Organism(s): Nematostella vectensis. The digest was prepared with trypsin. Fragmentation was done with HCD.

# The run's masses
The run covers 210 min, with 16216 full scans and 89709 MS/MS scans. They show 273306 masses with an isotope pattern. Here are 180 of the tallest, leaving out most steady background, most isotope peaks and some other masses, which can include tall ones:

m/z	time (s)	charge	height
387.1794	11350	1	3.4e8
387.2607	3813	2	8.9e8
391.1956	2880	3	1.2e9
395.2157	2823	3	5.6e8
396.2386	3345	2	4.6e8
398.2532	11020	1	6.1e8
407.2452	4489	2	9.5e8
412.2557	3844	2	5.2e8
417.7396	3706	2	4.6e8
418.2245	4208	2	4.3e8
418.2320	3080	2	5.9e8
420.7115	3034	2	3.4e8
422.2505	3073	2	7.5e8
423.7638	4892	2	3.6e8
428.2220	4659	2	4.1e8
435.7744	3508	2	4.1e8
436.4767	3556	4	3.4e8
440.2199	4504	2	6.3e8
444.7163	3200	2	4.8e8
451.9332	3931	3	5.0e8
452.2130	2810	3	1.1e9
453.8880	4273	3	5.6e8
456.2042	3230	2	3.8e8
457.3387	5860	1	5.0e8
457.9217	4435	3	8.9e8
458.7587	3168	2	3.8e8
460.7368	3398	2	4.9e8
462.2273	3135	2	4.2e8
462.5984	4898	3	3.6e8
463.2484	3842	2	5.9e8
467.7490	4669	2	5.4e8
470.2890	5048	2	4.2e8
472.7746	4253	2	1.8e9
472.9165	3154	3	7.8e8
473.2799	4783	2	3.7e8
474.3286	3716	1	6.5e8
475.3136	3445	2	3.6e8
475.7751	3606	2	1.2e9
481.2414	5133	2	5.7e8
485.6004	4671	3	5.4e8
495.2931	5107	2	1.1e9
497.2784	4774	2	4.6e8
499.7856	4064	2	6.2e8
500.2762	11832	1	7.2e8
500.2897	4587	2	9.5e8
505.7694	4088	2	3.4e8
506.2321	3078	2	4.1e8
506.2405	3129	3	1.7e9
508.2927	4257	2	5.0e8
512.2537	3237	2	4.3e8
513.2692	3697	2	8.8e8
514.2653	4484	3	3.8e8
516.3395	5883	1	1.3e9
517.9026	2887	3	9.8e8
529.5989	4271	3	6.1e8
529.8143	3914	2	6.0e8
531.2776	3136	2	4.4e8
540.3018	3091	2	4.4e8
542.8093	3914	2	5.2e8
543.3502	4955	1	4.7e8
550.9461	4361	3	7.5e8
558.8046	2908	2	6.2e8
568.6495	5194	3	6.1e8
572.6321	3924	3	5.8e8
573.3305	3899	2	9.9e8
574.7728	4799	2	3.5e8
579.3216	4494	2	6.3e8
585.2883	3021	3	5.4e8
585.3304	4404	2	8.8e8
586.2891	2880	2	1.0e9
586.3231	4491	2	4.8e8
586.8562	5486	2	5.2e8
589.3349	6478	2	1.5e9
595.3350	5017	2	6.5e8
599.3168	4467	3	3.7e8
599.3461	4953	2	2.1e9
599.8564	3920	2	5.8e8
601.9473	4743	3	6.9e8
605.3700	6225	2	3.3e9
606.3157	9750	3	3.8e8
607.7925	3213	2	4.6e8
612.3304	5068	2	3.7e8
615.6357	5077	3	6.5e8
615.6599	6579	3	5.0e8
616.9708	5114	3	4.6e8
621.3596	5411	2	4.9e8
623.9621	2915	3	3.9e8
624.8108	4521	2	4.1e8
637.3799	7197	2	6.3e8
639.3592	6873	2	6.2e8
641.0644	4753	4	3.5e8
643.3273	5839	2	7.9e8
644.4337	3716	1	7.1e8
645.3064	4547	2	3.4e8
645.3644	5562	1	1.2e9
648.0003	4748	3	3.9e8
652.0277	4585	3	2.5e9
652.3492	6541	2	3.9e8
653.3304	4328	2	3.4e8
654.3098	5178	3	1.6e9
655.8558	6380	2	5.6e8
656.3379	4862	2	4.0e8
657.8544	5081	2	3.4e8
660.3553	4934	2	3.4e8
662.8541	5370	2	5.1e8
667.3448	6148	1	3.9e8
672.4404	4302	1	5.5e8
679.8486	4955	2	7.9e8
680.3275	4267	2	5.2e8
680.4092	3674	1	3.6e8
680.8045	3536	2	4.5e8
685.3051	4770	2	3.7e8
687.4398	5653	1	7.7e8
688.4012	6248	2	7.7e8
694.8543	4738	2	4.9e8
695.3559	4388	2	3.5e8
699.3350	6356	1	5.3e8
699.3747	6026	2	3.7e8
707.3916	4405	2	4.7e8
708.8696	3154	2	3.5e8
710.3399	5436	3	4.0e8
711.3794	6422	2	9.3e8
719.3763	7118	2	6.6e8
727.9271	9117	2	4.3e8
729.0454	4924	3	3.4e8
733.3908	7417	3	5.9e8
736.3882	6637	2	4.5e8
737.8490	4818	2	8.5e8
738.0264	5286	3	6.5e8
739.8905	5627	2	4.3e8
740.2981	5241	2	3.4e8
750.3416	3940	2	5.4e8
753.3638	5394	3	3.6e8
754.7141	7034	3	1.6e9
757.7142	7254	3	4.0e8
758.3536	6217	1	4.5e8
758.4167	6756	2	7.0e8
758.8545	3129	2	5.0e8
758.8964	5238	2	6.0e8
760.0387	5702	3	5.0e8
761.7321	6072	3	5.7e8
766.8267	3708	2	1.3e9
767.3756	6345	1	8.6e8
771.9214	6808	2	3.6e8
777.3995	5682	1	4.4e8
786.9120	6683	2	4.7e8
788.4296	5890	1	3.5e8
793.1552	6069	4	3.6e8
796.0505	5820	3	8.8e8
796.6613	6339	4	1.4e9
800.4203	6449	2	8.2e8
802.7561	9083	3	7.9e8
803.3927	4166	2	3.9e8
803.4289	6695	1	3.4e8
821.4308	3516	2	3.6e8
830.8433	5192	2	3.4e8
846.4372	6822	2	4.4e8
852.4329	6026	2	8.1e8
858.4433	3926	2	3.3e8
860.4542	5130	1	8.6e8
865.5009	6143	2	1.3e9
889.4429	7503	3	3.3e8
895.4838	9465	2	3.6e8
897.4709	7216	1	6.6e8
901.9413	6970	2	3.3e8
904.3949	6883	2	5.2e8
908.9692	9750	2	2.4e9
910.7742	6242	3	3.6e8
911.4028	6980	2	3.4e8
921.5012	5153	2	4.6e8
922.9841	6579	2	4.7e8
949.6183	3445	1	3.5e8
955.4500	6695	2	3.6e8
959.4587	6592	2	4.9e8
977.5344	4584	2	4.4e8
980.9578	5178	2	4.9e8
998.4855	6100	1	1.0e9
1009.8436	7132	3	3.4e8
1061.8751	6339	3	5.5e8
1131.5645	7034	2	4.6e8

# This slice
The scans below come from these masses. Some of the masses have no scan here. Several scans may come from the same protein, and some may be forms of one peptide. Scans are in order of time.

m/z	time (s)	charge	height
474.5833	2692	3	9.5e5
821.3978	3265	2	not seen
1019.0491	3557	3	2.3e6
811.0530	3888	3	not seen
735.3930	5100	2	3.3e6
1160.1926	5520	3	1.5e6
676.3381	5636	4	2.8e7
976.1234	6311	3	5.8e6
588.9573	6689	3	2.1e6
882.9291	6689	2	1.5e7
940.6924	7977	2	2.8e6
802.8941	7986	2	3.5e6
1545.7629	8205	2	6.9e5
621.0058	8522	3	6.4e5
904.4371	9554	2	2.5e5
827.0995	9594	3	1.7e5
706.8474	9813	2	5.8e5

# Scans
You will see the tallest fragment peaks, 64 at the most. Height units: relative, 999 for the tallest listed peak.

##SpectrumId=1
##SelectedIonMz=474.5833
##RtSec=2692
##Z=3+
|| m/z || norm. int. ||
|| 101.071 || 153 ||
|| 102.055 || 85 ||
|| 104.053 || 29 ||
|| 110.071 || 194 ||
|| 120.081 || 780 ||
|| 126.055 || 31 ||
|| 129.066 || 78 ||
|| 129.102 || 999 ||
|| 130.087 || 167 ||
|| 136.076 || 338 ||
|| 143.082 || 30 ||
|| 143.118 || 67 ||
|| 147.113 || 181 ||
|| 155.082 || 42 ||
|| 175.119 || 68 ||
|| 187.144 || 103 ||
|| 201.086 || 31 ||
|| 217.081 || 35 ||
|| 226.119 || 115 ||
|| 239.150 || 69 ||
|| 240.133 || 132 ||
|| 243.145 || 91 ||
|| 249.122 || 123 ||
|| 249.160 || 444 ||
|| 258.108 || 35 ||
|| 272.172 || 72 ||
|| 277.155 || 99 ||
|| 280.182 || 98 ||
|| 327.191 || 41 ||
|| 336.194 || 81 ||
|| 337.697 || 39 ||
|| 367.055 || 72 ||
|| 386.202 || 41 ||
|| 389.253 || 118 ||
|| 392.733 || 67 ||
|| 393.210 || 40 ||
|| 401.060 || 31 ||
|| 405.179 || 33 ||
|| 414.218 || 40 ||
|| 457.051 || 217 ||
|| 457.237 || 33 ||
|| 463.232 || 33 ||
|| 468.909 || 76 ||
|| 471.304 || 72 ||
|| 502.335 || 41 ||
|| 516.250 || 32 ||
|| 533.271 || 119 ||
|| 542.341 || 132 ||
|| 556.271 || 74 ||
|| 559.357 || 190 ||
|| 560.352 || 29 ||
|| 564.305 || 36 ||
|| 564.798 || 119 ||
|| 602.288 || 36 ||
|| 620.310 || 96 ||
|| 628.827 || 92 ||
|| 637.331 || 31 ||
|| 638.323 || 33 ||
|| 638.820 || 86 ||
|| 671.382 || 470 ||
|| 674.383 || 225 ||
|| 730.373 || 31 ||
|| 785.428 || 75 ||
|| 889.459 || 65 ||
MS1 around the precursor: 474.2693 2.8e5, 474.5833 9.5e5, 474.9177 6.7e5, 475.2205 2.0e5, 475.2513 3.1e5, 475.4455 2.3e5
What each peak is:
y1 +K 147.113
y3 +NK 389.253
y4 +I 502.335
y5 +G 559.357
y5++ 280.182
y6 +D 674.383
y6++ 337.697
b3 +KQE 386.202
b4 +F 533.271
b5 +S 620.310
b11++ 638.323
y1-H2O 129.102
y1-NH3 130.087
y7-NH3 785.428
y7-NH3++ 393.210
y11-NH3++ 638.820
b2-H2O 239.150
b2-NH3 240.133
b2-H2O++ 120.081
b4-NH3 516.250
b5-H2O 602.288
parent-NH3+++ 468.909
int. QEF 405.179
immonium Q 101.071
immonium E 102.055
Best candidate: KQEFSQDGINKK
ID confidence: 99%
Runners-up: none found
Protein: Glucosidase 2 subunit beta (NEMVEDRAFT_v1g245724, A7SJQ2)

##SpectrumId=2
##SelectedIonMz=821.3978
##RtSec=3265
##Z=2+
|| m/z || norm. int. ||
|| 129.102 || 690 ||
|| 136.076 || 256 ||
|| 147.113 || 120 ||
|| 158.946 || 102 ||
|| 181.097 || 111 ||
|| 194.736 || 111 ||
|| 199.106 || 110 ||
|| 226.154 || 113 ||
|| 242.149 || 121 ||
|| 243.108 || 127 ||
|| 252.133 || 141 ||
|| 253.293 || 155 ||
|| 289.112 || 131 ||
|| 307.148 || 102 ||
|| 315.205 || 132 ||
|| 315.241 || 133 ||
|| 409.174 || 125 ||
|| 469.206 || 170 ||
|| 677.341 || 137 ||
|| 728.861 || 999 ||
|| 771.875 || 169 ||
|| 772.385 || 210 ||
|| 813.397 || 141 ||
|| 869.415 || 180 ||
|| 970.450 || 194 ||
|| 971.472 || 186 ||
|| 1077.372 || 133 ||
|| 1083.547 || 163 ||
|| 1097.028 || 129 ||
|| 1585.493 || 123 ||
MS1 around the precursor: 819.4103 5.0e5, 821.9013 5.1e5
What each peak is: nothing assigned
Best candidate: unassigned

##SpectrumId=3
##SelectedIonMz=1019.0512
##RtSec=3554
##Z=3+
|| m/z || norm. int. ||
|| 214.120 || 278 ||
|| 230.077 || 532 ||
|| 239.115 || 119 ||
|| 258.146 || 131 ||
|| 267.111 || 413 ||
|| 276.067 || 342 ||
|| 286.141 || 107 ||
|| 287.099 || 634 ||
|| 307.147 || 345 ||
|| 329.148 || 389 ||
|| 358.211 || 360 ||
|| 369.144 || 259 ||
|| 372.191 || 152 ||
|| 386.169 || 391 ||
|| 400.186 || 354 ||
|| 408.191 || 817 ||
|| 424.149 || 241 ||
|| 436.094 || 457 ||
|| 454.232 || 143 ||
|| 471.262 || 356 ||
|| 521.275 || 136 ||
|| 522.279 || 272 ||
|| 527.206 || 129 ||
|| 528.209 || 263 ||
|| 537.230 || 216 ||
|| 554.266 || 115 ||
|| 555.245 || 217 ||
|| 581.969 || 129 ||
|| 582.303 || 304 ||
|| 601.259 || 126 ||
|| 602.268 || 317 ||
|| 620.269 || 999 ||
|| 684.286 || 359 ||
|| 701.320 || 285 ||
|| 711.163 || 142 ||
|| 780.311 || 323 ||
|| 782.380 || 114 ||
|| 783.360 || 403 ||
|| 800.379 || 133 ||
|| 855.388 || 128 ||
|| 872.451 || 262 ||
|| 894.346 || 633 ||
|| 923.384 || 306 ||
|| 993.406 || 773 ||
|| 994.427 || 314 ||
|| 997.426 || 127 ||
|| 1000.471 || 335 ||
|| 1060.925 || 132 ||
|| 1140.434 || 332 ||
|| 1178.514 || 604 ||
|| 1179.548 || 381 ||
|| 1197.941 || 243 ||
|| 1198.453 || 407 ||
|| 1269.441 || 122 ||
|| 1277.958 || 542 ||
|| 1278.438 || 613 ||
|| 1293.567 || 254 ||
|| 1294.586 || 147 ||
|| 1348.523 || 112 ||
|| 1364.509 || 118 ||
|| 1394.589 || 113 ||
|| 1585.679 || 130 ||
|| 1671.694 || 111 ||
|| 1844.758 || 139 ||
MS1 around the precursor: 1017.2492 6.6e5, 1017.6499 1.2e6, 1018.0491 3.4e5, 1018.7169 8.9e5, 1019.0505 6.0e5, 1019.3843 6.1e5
What each peak is:
y2 +C[Carbamidomethyl]K 307.147
y3 +T 408.191
y5 +PD 620.269
y6 +C[Carbamidomethyl] 780.311
y7 +N 894.346
y8 +V 993.406
y11 +DGK 1293.567
y13 +EY 1585.679
y16 +GSD 1844.758
y19++ +C[Carbamidomethyl]C[Carbamidomethyl]D 1140.434
y20++ +D 1197.941
y21++ +C[Carbamidomethyl] 1277.958
b2 +VN 214.120
b3 +D 329.148
b4 +G 386.169
y5-H2O 602.268
y21-NH3++ 1269.441
b4-NH3 369.144
int. ND 230.077
int. C[Carbamidomethyl]D 276.067
int. DGI 286.141
int. NDG 287.099
int. NDGI 400.186
y20++ iso1 1198.453
Best candidate: VNDGIC[Carbamidomethyl]DC[Carbamidomethyl]C[Carbamidomethyl]DGSDEYDGKVNC[Carbamidomethyl]PDTC[Carbamidomethyl]K isolated at M+2
ID confidence: 99%
Runners-up: none found
Protein: Glucosidase 2 subunit beta (NEMVEDRAFT_v1g245724, A7SJQ2)

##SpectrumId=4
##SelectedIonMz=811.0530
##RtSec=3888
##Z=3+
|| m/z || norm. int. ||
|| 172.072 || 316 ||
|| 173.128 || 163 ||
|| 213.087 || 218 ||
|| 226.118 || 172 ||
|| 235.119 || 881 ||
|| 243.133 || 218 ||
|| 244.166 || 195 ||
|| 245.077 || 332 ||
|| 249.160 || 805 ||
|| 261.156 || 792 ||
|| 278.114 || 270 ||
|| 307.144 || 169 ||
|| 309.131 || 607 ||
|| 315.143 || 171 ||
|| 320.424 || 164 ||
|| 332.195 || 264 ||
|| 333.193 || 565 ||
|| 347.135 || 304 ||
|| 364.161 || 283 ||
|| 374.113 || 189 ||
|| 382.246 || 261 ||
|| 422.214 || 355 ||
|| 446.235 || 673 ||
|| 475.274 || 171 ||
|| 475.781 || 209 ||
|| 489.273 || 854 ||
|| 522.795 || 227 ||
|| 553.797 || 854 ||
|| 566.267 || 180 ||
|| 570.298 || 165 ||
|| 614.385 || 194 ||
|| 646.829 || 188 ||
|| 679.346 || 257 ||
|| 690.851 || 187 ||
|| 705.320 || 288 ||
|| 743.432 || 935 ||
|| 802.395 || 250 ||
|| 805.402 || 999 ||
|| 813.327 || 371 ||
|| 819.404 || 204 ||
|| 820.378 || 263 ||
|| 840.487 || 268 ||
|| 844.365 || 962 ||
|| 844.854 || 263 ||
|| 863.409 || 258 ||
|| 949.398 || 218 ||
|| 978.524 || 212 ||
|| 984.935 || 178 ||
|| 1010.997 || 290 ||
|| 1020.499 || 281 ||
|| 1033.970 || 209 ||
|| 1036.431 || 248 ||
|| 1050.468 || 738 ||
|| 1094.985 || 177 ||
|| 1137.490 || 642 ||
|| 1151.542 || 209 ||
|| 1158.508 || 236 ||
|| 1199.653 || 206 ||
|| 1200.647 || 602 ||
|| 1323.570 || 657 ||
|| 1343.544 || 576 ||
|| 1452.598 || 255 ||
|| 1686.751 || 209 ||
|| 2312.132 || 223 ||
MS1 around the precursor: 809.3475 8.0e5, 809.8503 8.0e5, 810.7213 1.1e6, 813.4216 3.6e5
What each peak is:
y2 +NK 261.156
y3 +A 332.195
y4 +N 446.235
y7 +DC[Carbamidomethyl]V 820.378
y8 +E 949.398
y9 +T 1050.468
y10 +S 1137.490
y11 +W 1323.570
y12 +E 1452.598
b6 614.385
b7 +E 743.432
b8 +P 840.487
b9++ +H 489.273
b10++ +E 553.797
b11++ +W 646.829
b14++ +STE 805.402
b4-H2O 382.246
int. EPH 364.161
Best candidate: KGITTLEPHEWSTEDC[Carbamidomethyl]VNANK isolated at M+2
ID confidence: 99%
Runners-up: none found
Protein: Fibronectin type-III domain-containing protein (NEMVEDRAFT_v1g245242, A7SH50)

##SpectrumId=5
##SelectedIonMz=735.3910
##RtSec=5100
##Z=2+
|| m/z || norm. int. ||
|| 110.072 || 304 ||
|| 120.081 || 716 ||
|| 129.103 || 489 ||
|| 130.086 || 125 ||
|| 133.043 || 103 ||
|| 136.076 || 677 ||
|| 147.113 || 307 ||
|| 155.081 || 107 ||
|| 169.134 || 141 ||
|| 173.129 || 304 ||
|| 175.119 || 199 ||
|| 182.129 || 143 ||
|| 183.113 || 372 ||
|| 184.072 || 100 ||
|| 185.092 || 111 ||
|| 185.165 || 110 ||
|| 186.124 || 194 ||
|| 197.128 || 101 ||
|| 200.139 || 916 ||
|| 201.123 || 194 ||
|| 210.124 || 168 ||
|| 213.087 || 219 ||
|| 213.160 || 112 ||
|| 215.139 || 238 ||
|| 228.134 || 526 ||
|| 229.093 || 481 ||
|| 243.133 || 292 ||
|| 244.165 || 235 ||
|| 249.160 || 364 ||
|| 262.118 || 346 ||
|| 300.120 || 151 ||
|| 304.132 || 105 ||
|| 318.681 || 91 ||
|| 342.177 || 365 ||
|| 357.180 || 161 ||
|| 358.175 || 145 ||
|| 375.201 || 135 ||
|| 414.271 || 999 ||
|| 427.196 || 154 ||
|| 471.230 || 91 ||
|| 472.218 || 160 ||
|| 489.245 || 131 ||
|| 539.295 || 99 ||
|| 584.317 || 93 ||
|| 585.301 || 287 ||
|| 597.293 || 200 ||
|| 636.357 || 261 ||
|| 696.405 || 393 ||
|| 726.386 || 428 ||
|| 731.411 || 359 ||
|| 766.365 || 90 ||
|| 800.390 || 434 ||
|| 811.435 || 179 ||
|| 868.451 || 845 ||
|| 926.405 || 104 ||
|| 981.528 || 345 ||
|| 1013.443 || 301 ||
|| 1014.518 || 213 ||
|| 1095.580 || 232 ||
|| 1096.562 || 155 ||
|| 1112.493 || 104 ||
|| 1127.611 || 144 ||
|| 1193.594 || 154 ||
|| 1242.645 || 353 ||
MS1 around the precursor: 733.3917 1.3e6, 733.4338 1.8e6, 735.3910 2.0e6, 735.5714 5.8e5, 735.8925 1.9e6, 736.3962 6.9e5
What each peak is:
y1 +K 147.113
y4 +PGL 414.271
y8 696.405
y9 +D 811.435
y10 +G 868.451
y11 +L 981.528
y12 +N 1095.580
y13 +F 1242.645
b2 +QV 228.134
b3 +F 375.201
b4 +N 489.245
y1-H2O 129.103
y1-NH3 130.086
y12-H2O++ 539.295
b2-H2O 210.124
b3-NH3 358.175
b4-H2O 471.230
b4-NH3 472.218
b5-H2O 584.317
b5-NH3 585.301
a2 200.139
parent-H2O++ 726.386
int. GP 155.081
int. FN 262.118
immonium F 120.081
Best candidate: QVFNLGDGGPAPGLK
ID confidence: 99%
Runners-up: none found
Protein: Diacylglycerol kinase (NEMVEDRAFT_v1g184530, A7S1H8)

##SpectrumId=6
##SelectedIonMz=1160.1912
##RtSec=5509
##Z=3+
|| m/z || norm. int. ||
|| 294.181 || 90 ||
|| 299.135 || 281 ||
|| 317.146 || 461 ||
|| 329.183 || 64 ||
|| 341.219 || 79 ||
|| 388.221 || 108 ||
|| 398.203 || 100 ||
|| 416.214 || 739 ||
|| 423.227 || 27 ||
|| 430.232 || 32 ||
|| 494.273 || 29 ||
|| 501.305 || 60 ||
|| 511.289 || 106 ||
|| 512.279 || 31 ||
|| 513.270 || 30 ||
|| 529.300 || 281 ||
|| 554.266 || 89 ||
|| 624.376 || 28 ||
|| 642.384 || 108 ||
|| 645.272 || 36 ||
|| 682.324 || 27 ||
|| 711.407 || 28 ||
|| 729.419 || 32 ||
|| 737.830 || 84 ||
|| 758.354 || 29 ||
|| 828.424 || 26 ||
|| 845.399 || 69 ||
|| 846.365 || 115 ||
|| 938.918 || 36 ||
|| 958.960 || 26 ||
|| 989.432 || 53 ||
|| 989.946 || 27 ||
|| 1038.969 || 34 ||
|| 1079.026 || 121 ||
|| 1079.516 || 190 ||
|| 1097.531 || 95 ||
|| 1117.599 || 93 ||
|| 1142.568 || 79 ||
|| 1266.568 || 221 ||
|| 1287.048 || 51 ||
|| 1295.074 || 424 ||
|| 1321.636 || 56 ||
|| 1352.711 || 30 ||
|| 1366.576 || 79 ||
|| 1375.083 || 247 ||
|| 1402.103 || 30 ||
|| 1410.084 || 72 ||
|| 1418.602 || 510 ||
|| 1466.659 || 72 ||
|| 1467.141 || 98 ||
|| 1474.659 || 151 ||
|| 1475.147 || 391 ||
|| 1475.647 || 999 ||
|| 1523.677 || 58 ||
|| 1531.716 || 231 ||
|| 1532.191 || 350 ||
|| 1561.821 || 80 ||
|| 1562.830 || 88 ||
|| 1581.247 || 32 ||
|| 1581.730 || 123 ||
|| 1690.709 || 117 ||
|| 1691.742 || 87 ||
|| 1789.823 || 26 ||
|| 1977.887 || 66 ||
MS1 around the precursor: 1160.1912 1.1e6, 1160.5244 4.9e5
What each peak is:
y2 +FK 294.181
y3 +E 423.227
y4 +M 554.266
y5 +Q 682.324
y6 +Y 845.399
y11 1474.659
y11++ 737.830
y13 +SE 1690.709
y14 +V 1789.823
y15++ +S 938.918
y16 +T 1977.887
y16++ 989.432
y17++ +V 1038.969
y21++ 1266.568
y22++ +G 1295.074
y23++ +C[Carbamidomethyl] 1375.083
y24++ +S 1418.602
y25++ +L 1475.147
b3 +STQ 317.146
b4 +V 416.214
b5 +I 529.300
b6 +L 642.384
b7 +S 729.419
y23-NH3++ 1366.576
y24-NH3++ 1410.084
b3-H2O 299.135
b4-H2O 398.203
b5-H2O 511.289
b5-NH3 512.279
b6-H2O 624.376
b7-H2O 711.407
a4 388.221
a5 501.305
int. TQV 329.183
int. QVI 341.219
y25++ iso1 1475.647
Best candidate: STQVILSC[Carbamidomethyl]GPDNEVTSVSEPSRC[Carbamidomethyl]EYQMEFK isolated at M+1
ID confidence: 99%
Runners-up: none found
Protein: Glucosidase 2 subunit beta (NEMVEDRAFT_v1g245724, A7SJQ2)

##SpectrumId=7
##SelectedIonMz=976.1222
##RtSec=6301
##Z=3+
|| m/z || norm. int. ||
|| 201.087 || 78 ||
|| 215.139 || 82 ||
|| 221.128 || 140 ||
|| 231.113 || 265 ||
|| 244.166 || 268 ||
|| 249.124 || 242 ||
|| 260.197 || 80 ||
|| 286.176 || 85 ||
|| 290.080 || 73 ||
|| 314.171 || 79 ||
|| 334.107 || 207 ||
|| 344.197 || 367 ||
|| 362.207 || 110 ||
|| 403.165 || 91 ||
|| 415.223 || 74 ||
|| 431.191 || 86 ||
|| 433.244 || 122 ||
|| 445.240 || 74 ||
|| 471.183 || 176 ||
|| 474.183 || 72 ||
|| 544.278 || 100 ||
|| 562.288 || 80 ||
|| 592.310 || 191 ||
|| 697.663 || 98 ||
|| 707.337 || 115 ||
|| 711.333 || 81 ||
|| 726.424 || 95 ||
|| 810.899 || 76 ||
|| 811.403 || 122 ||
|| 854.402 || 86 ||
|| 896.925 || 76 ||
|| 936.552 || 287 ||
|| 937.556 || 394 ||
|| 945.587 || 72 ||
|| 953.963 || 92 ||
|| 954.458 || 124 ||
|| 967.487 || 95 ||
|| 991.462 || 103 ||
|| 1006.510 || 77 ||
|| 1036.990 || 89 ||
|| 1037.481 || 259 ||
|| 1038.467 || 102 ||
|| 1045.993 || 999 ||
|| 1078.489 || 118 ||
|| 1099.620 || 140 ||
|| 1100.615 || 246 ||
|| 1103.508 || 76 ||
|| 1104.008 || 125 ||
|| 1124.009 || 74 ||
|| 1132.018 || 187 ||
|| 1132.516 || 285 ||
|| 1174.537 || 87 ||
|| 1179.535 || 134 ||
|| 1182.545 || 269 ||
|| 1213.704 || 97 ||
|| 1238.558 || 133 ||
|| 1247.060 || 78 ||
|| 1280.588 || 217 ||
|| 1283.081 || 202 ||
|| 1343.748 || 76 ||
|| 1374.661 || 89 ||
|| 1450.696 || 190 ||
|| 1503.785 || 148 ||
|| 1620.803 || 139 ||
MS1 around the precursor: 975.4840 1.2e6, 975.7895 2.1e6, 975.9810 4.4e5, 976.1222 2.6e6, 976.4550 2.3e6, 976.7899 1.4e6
What each peak is:
y2 +PK 244.166
y4 +SN 445.240
y5 +F 592.310
y6 +D 707.337
y7 +F 854.402
y8 +H 991.462
y9 +S 1078.489
y10 +T 1179.535
y11 +T 1280.588
y13 +GL 1450.696
y15 +GL 1620.803
y15++ 810.899
y17++ +GD 896.925
y20++ +PSN 1045.993
y21++ +D 1103.508
y22++ +G 1132.018
y23++ +T 1182.545
y24++ +E 1247.060
b2 +FT 249.124
b3 +I 362.207
b4 +A 433.244
b5 +E 562.288
y20-H2O++ 1036.990
y20-NH3++ 1037.481
y24-NH3++ 1238.558
b2-H2O 231.113
b3-H2O 344.197
b5-H2O 544.278
a2 221.128
int. AE 201.087
int. TI 215.139
int. TIA 286.176
int. IAE 314.171
int. PSNGD 471.183
y15++ iso1 811.403
y21++ iso1 1104.008
y22++ iso1 1132.516
Best candidate: FTIAETGDPSNGDGLGLTTSHFDFSNPK isolated at M+1
ID confidence: 99%
Runners-up: none found
Protein: Fibronectin type-III domain-containing protein (NEMVEDRAFT_v1g245242, A7SH50)

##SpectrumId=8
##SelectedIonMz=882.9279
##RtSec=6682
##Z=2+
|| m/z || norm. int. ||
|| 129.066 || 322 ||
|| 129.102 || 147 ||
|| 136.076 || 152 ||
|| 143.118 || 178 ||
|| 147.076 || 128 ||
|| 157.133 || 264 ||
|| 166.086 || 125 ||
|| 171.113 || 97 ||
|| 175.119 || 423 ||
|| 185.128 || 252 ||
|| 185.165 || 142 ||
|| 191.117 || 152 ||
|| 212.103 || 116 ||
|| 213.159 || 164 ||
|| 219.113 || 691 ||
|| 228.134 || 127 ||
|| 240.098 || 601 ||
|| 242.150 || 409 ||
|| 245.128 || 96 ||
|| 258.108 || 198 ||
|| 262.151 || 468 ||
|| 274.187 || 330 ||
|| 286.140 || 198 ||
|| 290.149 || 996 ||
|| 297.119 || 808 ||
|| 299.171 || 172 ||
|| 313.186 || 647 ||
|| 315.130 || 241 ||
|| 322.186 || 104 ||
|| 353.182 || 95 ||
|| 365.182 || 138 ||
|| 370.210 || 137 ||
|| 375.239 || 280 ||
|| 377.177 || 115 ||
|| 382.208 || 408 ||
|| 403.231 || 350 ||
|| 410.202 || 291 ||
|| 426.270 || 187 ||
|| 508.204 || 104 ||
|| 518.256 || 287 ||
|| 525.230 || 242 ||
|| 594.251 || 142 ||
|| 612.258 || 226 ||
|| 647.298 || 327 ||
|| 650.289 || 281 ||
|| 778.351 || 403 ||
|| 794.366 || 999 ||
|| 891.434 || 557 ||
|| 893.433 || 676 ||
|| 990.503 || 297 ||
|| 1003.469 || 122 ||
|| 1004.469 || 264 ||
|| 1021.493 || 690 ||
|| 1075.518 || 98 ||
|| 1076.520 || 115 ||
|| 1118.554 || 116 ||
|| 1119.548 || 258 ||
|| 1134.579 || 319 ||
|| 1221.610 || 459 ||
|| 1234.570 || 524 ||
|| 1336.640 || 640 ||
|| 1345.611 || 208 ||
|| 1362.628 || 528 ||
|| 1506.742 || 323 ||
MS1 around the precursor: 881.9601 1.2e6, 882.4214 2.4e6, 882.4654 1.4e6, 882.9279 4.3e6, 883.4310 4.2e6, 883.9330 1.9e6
What each peak is:
y1 +R 175.119
y2 +S 262.151
y3 +D 377.177
y5 +C[Carbamidomethyl]L 650.289
y6 +Q 778.351
y7 +L 891.434
y8 +V 990.503
y9 +E 1119.548
y10 +D 1234.570
y11 +Q 1362.628
b2 +FA 219.113
b3 +A 290.149
b4 +I 403.231
y11-NH3 1345.611
a2 191.117
a4 375.239
int. AIQ 313.186
Best candidate: FAAIQDEVLQC[Carbamidomethyl]LDSR
ID confidence: 90%
Runners-up: none found
Protein: Fibronectin type-III domain-containing protein (NEMVEDRAFT_v1g245242, A7SH50)
Further peaks fit a co-eluting peptide: EQGLDSLQVFEDEVR (2+), giving b2 258.108, y2 274.187, b3 315.130, y4 518.256, y5 647.298, y6 794.366, y7 893.433, y8 1021.493, y9 1134.579, y10 1221.610, y11 1336.640, y13 1506.742

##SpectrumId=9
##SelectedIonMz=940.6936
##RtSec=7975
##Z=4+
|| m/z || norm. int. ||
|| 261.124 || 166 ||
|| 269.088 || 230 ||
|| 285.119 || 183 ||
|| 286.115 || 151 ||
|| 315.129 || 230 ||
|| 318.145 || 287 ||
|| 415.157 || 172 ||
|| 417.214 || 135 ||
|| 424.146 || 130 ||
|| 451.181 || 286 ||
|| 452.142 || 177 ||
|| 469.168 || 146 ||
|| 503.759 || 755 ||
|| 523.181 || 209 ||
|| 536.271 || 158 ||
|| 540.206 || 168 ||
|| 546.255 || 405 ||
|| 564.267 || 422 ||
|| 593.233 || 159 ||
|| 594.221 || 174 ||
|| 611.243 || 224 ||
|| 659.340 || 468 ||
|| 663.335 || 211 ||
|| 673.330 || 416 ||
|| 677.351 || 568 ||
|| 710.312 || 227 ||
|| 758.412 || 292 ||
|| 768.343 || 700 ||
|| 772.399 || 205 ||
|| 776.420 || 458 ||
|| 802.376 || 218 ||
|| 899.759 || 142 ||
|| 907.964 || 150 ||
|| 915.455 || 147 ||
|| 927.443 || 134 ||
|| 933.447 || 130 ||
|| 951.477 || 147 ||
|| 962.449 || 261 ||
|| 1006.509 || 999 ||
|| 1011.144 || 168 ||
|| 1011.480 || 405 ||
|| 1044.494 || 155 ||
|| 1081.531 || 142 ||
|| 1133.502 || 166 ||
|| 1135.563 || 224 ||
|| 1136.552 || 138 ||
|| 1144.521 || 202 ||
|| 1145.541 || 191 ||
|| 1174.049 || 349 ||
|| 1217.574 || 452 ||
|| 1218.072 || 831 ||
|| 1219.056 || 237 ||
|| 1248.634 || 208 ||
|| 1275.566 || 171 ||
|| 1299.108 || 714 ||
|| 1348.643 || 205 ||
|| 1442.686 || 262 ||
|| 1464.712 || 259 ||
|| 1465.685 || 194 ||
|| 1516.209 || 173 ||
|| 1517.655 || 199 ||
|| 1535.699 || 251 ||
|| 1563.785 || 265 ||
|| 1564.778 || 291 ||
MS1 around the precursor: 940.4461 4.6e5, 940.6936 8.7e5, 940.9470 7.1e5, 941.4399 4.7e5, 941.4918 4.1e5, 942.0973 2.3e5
What each peak is:
y5 673.330
y6 +V 772.399
y8 +PH 1006.509
y8++ 503.759
y9 +E 1135.563
y10 +L 1248.634
y12 +TD 1464.712
y13 +V 1563.785
y19++ 1145.541
y20++ +G 1174.049
y21++ +S 1217.574
y22++ +Y 1299.108
y23++ +V 1348.643
y25++ +ST 1442.686
y26++ +F 1516.209
y26+++ 1011.144
b3 +GNN 286.115
b4 +E 415.157
y19-H2O++ 1136.552
b3-NH3 269.088
b5-NH3 469.168
b6-NH3 540.206
b7-NH3 611.243
b8-NH3 710.312
b12-NH3 1144.521
int. NEA 315.129
y26+++ iso1 1011.480
y21++ iso1 1218.072
y13 iso1 1564.778
Best candidate: GNNEAAAVFSTVYSGEEMSHIVTDLEPHVSYTFR isolated at M+2
ID confidence: 90%
Runners-up: none found
Protein: Fibronectin type-III domain-containing protein (NEMVEDRAFT_v1g245242, A7SH50)

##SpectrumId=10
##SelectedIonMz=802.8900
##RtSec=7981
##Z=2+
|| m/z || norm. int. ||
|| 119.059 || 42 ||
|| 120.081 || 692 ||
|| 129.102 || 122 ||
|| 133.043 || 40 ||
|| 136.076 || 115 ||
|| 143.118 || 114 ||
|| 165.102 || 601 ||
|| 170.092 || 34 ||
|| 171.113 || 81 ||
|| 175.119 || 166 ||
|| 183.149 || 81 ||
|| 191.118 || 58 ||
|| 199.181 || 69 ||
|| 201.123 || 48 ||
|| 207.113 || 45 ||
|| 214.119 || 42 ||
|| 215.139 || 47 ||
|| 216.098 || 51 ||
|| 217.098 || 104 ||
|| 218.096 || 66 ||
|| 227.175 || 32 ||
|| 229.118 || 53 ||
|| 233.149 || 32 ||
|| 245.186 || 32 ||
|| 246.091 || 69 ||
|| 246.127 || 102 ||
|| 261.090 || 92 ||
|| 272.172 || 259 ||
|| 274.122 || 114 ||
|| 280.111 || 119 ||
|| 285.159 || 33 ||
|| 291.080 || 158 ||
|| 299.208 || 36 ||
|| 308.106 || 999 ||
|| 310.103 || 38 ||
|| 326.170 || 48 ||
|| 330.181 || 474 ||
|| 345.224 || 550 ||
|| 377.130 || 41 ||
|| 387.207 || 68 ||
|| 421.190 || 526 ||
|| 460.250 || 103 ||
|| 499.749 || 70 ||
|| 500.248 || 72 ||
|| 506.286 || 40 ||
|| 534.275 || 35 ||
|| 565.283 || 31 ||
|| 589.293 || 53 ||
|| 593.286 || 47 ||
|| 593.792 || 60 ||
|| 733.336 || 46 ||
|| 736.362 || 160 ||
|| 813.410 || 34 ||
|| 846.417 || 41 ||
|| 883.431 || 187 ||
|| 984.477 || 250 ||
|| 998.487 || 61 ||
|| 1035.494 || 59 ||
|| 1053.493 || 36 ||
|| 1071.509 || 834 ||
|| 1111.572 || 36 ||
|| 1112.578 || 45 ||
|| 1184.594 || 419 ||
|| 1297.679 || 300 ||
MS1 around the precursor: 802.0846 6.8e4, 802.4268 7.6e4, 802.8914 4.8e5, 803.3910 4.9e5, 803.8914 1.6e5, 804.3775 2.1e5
What each peak is:
y1 +R 175.119
y3 +GI 345.224
y4 +D 460.250
y5 +E 589.293
y6 +F 736.362
y7 +F 883.431
y8 +T 984.477
y9 +S 1071.509
y10 +I 1184.594
y11 +L 1297.679
b2 +FC[Carbamidomethyl] 308.106
b3 +L 421.190
b4 +I 534.275
y9-H2O 1053.493
b8-H2O 998.487
a2 280.111
int. GI-CO 143.118
int. GI 171.113
int. LI-CO 199.181
int. IS 201.123
int. LI 227.175
int. C[Carbamidomethyl]L-CO 246.127
int. C[Carbamidomethyl]L 274.122
int. C[Carbamidomethyl]LI 387.207
immonium F 120.081
immonium C(cam) 133.043
Best candidate: FC[Carbamidomethyl]LISTFFEDGIR
ID confidence: 99%
Runners-up: none found
Protein: Surfeit locus protein 4 homolog (NEMVEDRAFT_v1g241141, A7RWB5)

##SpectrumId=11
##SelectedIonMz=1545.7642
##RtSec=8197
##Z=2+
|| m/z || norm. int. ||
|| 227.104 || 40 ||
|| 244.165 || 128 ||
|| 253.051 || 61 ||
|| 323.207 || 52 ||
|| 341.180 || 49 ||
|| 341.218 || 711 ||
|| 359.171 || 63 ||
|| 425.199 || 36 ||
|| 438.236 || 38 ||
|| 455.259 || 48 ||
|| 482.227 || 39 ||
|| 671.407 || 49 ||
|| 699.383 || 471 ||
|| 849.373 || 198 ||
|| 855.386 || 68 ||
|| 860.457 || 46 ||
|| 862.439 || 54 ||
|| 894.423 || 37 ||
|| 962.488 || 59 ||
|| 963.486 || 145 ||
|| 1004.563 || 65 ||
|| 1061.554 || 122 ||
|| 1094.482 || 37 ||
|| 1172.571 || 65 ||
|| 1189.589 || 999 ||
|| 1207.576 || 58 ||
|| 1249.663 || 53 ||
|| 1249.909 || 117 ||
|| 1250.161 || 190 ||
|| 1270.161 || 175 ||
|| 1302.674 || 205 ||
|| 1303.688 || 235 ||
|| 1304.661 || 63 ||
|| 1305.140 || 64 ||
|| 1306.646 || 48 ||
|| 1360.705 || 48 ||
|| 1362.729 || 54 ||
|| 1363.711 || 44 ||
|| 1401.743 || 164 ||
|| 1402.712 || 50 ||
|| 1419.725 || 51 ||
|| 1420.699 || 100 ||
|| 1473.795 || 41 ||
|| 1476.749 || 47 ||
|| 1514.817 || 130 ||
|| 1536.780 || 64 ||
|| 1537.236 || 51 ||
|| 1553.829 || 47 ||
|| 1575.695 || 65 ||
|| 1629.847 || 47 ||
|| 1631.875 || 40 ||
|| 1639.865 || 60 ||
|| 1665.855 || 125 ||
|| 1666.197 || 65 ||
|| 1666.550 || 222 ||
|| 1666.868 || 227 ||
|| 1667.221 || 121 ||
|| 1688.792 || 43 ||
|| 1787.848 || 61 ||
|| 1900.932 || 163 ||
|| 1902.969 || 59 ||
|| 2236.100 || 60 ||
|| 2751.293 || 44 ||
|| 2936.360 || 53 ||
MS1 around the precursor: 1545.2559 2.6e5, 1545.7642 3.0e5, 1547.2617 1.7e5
What each peak is:
y2 +PK 244.165
y3 +P 341.218
y4 +N 455.259
y6 +PF 699.383
y7 +Y 862.439
y8 +T 963.486
y10 +PE 1189.589
y11 +I 1302.674
y12 +V 1401.743
y13 +I 1514.817
y14 +D 1629.847
y23++ 1304.661
b5 482.227
b8 +PFE 855.386
b15 1575.695
b16 +I 1688.792
b17 +V 1787.848
b18 +I 1900.932
y3-H2O 323.207
y4-NH3 438.236
y10-NH3 1172.571
int. PE 227.104
int. PFN 359.171
y11 iso1 1303.688
Best candidate: GPPETPFEGGTYNLDIVIPETYPFNPPK isolated at M+1
ID confidence: 99%
Runners-up: none found
Protein: E2 ubiquitin-conjugating enzyme (NEMVEDRAFT_v1g235155, A7S9Q6)

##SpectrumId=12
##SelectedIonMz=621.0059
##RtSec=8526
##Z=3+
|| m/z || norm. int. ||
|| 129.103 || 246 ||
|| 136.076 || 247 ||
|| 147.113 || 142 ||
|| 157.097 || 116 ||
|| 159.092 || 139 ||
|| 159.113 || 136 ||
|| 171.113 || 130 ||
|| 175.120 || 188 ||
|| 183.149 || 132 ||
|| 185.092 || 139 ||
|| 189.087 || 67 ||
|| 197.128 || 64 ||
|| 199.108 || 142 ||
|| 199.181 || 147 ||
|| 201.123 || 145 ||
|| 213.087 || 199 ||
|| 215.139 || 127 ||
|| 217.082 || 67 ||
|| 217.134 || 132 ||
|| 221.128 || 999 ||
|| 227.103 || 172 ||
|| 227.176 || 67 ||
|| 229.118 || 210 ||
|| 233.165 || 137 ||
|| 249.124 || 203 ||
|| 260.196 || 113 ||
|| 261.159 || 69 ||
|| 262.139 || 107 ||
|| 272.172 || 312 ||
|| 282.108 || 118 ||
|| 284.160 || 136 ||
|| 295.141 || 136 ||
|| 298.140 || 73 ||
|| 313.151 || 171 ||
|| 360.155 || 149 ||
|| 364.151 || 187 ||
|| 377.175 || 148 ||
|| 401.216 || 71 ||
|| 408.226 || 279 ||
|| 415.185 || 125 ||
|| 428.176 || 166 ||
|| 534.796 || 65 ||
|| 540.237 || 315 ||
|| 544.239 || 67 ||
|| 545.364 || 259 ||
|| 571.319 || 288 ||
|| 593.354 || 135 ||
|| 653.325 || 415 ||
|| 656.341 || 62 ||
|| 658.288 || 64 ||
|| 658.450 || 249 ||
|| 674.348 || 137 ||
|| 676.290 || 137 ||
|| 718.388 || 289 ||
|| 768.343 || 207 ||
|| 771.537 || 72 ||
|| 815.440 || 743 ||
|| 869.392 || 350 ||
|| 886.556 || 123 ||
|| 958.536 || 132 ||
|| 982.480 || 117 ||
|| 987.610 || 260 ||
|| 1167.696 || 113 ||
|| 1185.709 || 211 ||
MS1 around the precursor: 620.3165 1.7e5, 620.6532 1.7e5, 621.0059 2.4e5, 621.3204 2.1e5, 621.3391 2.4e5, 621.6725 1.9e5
What each peak is:
y1 +K 147.113
y2 +L 260.196
y5 +TAL 545.364
y6 +L 658.450
y7 +L 771.537
y8 +D 886.556
y9 +T 987.610
y11 +PT 1185.709
y11++ 593.354
b2 +TF 249.124
b3 +D 364.151
b6 +PSQ 676.290
y1-H2O 129.103
y11-H2O 1167.696
b6-H2O 658.288
a2 221.128
int. PSQ-H2O 295.141
int. PSQ 313.151
int. FDP 360.155
int. PTTD 415.185
int. DPSQ 428.176
Best candidate: TFDPSQPTTDLLTALLK
ID confidence: 99%
Runners-up: none found
Protein: Steroid 21-hydroxylase (NEMVEDRAFT_v1g182833, A7RWT1)

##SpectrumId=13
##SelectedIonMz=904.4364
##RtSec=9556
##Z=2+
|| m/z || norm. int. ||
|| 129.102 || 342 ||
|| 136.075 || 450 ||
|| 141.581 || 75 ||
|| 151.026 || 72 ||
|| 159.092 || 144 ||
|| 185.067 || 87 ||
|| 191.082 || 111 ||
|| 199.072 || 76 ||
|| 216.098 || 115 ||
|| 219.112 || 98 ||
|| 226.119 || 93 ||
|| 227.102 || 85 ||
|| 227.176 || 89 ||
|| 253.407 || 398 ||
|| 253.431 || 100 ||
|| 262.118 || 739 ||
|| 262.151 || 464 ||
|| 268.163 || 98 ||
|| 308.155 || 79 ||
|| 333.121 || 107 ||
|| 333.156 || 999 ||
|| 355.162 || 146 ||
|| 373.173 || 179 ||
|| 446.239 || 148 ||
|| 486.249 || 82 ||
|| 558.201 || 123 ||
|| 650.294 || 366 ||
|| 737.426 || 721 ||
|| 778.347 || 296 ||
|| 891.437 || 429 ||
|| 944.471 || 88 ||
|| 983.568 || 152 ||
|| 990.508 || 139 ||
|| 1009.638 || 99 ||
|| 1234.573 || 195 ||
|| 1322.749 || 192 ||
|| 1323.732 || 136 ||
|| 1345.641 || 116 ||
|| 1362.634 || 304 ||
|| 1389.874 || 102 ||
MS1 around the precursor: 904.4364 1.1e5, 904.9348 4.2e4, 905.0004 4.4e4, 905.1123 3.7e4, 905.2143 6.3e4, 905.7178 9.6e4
Against scan 8, this peptide measures about 43.02 Da heavier. Shared peaks include scan 8's y2, y5, y6, y7, y8, y10 and y11. Moved by the same mass: scan 8's b4 to 446.239.
What each peak is:
y2 +SR 262.151
y5 +C[Carbamidomethyl]LD 650.294
y6 +Q 778.347
y7 +L 891.437
y8 +V 990.508
y10 +DE 1234.573
y11 +Q 1362.634
b1 +[Carbamyl]-F 191.082
b2 +A 262.118
b3 +A 333.156
b4 +I 446.239
Best candidate: [Carbamyl]-FAAIQDEVLQC[Carbamidomethyl]LDSR
ID confidence: 90%
Runners-up: none found
Protein: Fibronectin type-III domain-containing protein (NEMVEDRAFT_v1g245242, A7SH50)

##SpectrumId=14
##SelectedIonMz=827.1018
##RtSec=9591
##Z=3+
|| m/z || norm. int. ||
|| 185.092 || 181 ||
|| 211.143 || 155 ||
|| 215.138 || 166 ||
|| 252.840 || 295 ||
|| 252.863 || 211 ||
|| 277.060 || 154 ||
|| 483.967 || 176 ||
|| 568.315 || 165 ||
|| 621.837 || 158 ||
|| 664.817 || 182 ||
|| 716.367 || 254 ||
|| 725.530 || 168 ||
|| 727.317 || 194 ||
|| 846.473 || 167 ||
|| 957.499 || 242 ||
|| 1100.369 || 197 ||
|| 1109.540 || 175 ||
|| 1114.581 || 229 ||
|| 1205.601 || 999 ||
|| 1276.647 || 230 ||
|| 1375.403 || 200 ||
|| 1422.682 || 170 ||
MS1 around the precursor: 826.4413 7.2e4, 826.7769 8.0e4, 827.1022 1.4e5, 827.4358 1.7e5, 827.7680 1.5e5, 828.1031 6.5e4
What each peak is:
y10 1205.601
y11 +A 1276.647
b2 +LT 215.138
b6 716.367
b8 +LQ 957.499
Best candidate: LTC[Carbamidomethyl]IDLLQFVAPSEEFIENIK
ID confidence: 90%
Runners-up: none found
Protein: BRCA1-associated protein (NEMVEDRAFT_v1g136840, A7SXK5)

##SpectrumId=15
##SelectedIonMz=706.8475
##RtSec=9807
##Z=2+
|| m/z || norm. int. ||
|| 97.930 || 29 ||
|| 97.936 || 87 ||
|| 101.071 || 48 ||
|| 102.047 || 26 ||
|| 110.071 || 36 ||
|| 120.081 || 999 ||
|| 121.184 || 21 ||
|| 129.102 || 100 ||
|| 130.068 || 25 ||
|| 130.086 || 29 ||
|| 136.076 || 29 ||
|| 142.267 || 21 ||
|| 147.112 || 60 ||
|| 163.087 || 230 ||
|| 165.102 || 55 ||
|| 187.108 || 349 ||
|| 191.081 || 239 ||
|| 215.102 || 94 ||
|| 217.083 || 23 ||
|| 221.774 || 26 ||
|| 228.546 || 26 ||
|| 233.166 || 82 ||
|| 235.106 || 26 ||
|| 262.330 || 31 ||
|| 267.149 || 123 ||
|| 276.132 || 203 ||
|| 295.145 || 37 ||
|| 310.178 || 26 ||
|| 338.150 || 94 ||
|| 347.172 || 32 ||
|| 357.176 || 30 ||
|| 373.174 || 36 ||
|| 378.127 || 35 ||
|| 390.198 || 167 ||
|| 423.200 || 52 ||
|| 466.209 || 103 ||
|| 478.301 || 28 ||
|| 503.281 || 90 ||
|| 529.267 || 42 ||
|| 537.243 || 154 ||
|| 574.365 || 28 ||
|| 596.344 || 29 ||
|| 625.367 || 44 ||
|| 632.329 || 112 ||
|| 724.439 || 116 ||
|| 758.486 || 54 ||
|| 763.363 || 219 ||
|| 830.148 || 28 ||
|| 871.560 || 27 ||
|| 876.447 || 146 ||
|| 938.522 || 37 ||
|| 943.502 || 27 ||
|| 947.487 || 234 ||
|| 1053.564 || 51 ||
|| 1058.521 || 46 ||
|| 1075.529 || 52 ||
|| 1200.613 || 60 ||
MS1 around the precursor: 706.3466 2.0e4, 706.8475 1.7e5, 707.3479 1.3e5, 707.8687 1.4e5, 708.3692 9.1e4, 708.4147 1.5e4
What each peak is:
y1 +K 147.112
y3 +NE 390.198
y4 +I 503.281
y5 +E 632.329
y6 +M 763.363
y7 +I 876.447
y1-H2O 129.102
y1-NH3 130.086
y3-NH3 373.174
a2 233.166
int. EIN 357.176
immonium F 120.081
Best candidate: FLM[Oxidation]EIMEINEK
ID confidence: 85%
Runners-up: none found
Protein: Iron-sulfur cluster co-chaperone protein HscB (NEMVEDRAFT_v1g199217, A7RMA9)

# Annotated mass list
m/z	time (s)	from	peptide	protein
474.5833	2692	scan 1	KQEFSQDGINKK	Glucosidase 2 subunit beta (A7SJQ2)
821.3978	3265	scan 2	no label	-
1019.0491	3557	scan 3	VNDGIC[Carbamidomethyl]DC[Carbamidomethyl]C[Carbamidomethyl]DGSDEYDGKVNC[Carbamidomethyl]PDTC[Carbamidomethyl]K isolated at M+2	Glucosidase 2 subunit beta (A7SJQ2)
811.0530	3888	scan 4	KGITTLEPHEWSTEDC[Carbamidomethyl]VNANK isolated at M+2	Fibronectin type-III domain-containing protein (A7SH50)
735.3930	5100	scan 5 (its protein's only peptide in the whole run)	QVFNLGDGGPAPGLK	Diacylglycerol kinase (A7S1H8) (rests on one peptide)
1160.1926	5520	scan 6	STQVILSC[Carbamidomethyl]GPDNEVTSVSEPSRC[Carbamidomethyl]EYQMEFK isolated at M+1	Glucosidase 2 subunit beta (A7SJQ2)
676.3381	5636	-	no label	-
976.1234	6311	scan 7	FTIAETGDPSNGDGLGLTTSHFDFSNPK isolated at M+1	Fibronectin type-III domain-containing protein (A7SH50)
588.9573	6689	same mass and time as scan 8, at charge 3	FAAIQDEVLQC[Carbamidomethyl]LDSR	Fibronectin type-III domain-containing protein (A7SH50)
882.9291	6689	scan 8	FAAIQDEVLQC[Carbamidomethyl]LDSR	Fibronectin type-III domain-containing protein (A7SH50)
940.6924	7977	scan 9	GNNEAAAVFSTVYSGEEMSHIVTDLEPHVSYTFR isolated at M+2	Fibronectin type-III domain-containing protein (A7SH50)
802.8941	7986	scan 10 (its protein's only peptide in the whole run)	FC[Carbamidomethyl]LISTFFEDGIR	Surfeit locus protein 4 homolog (A7RWB5) (rests on one peptide)
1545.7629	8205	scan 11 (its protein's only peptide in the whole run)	GPPETPFEGGTYNLDIVIPETYPFNPPK isolated at M+1	E2 ubiquitin-conjugating enzyme (A7S9Q6) (rests on one peptide)
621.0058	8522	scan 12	TFDPSQPTTDLLTALLK	Steroid 21-hydroxylase (A7RWT1)
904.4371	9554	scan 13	[Carbamyl]-FAAIQDEVLQC[Carbamidomethyl]LDSR	Fibronectin type-III domain-containing protein (A7SH50)
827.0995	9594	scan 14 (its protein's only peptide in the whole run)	LTC[Carbamidomethyl]IDLLQFVAPSEEFIENIK	BRCA1-associated protein (A7SXK5) (rests on one peptide)
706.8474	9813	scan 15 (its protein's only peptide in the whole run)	FLM[Oxidation]EIMEINEK	Iron-sulfur cluster co-chaperone protein HscB (A7RMA9) (rests on one peptide)

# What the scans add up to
- Scans 1, 3 and 6: 3 peptides of Glucosidase 2 subunit beta (NEMVEDRAFT_v1g245724, A7SJQ2). These scans cover residues 101-126, 150-161 and 487-516 of its 532 residues.
- Scans 4, 7, 8, 9 and 13: 4 peptides of Fibronectin type-III domain-containing protein (NEMVEDRAFT_v1g245242, A7SH50). These scans cover residues 56-70, 223-256, 275-295 and 334-361 of its 453 residues.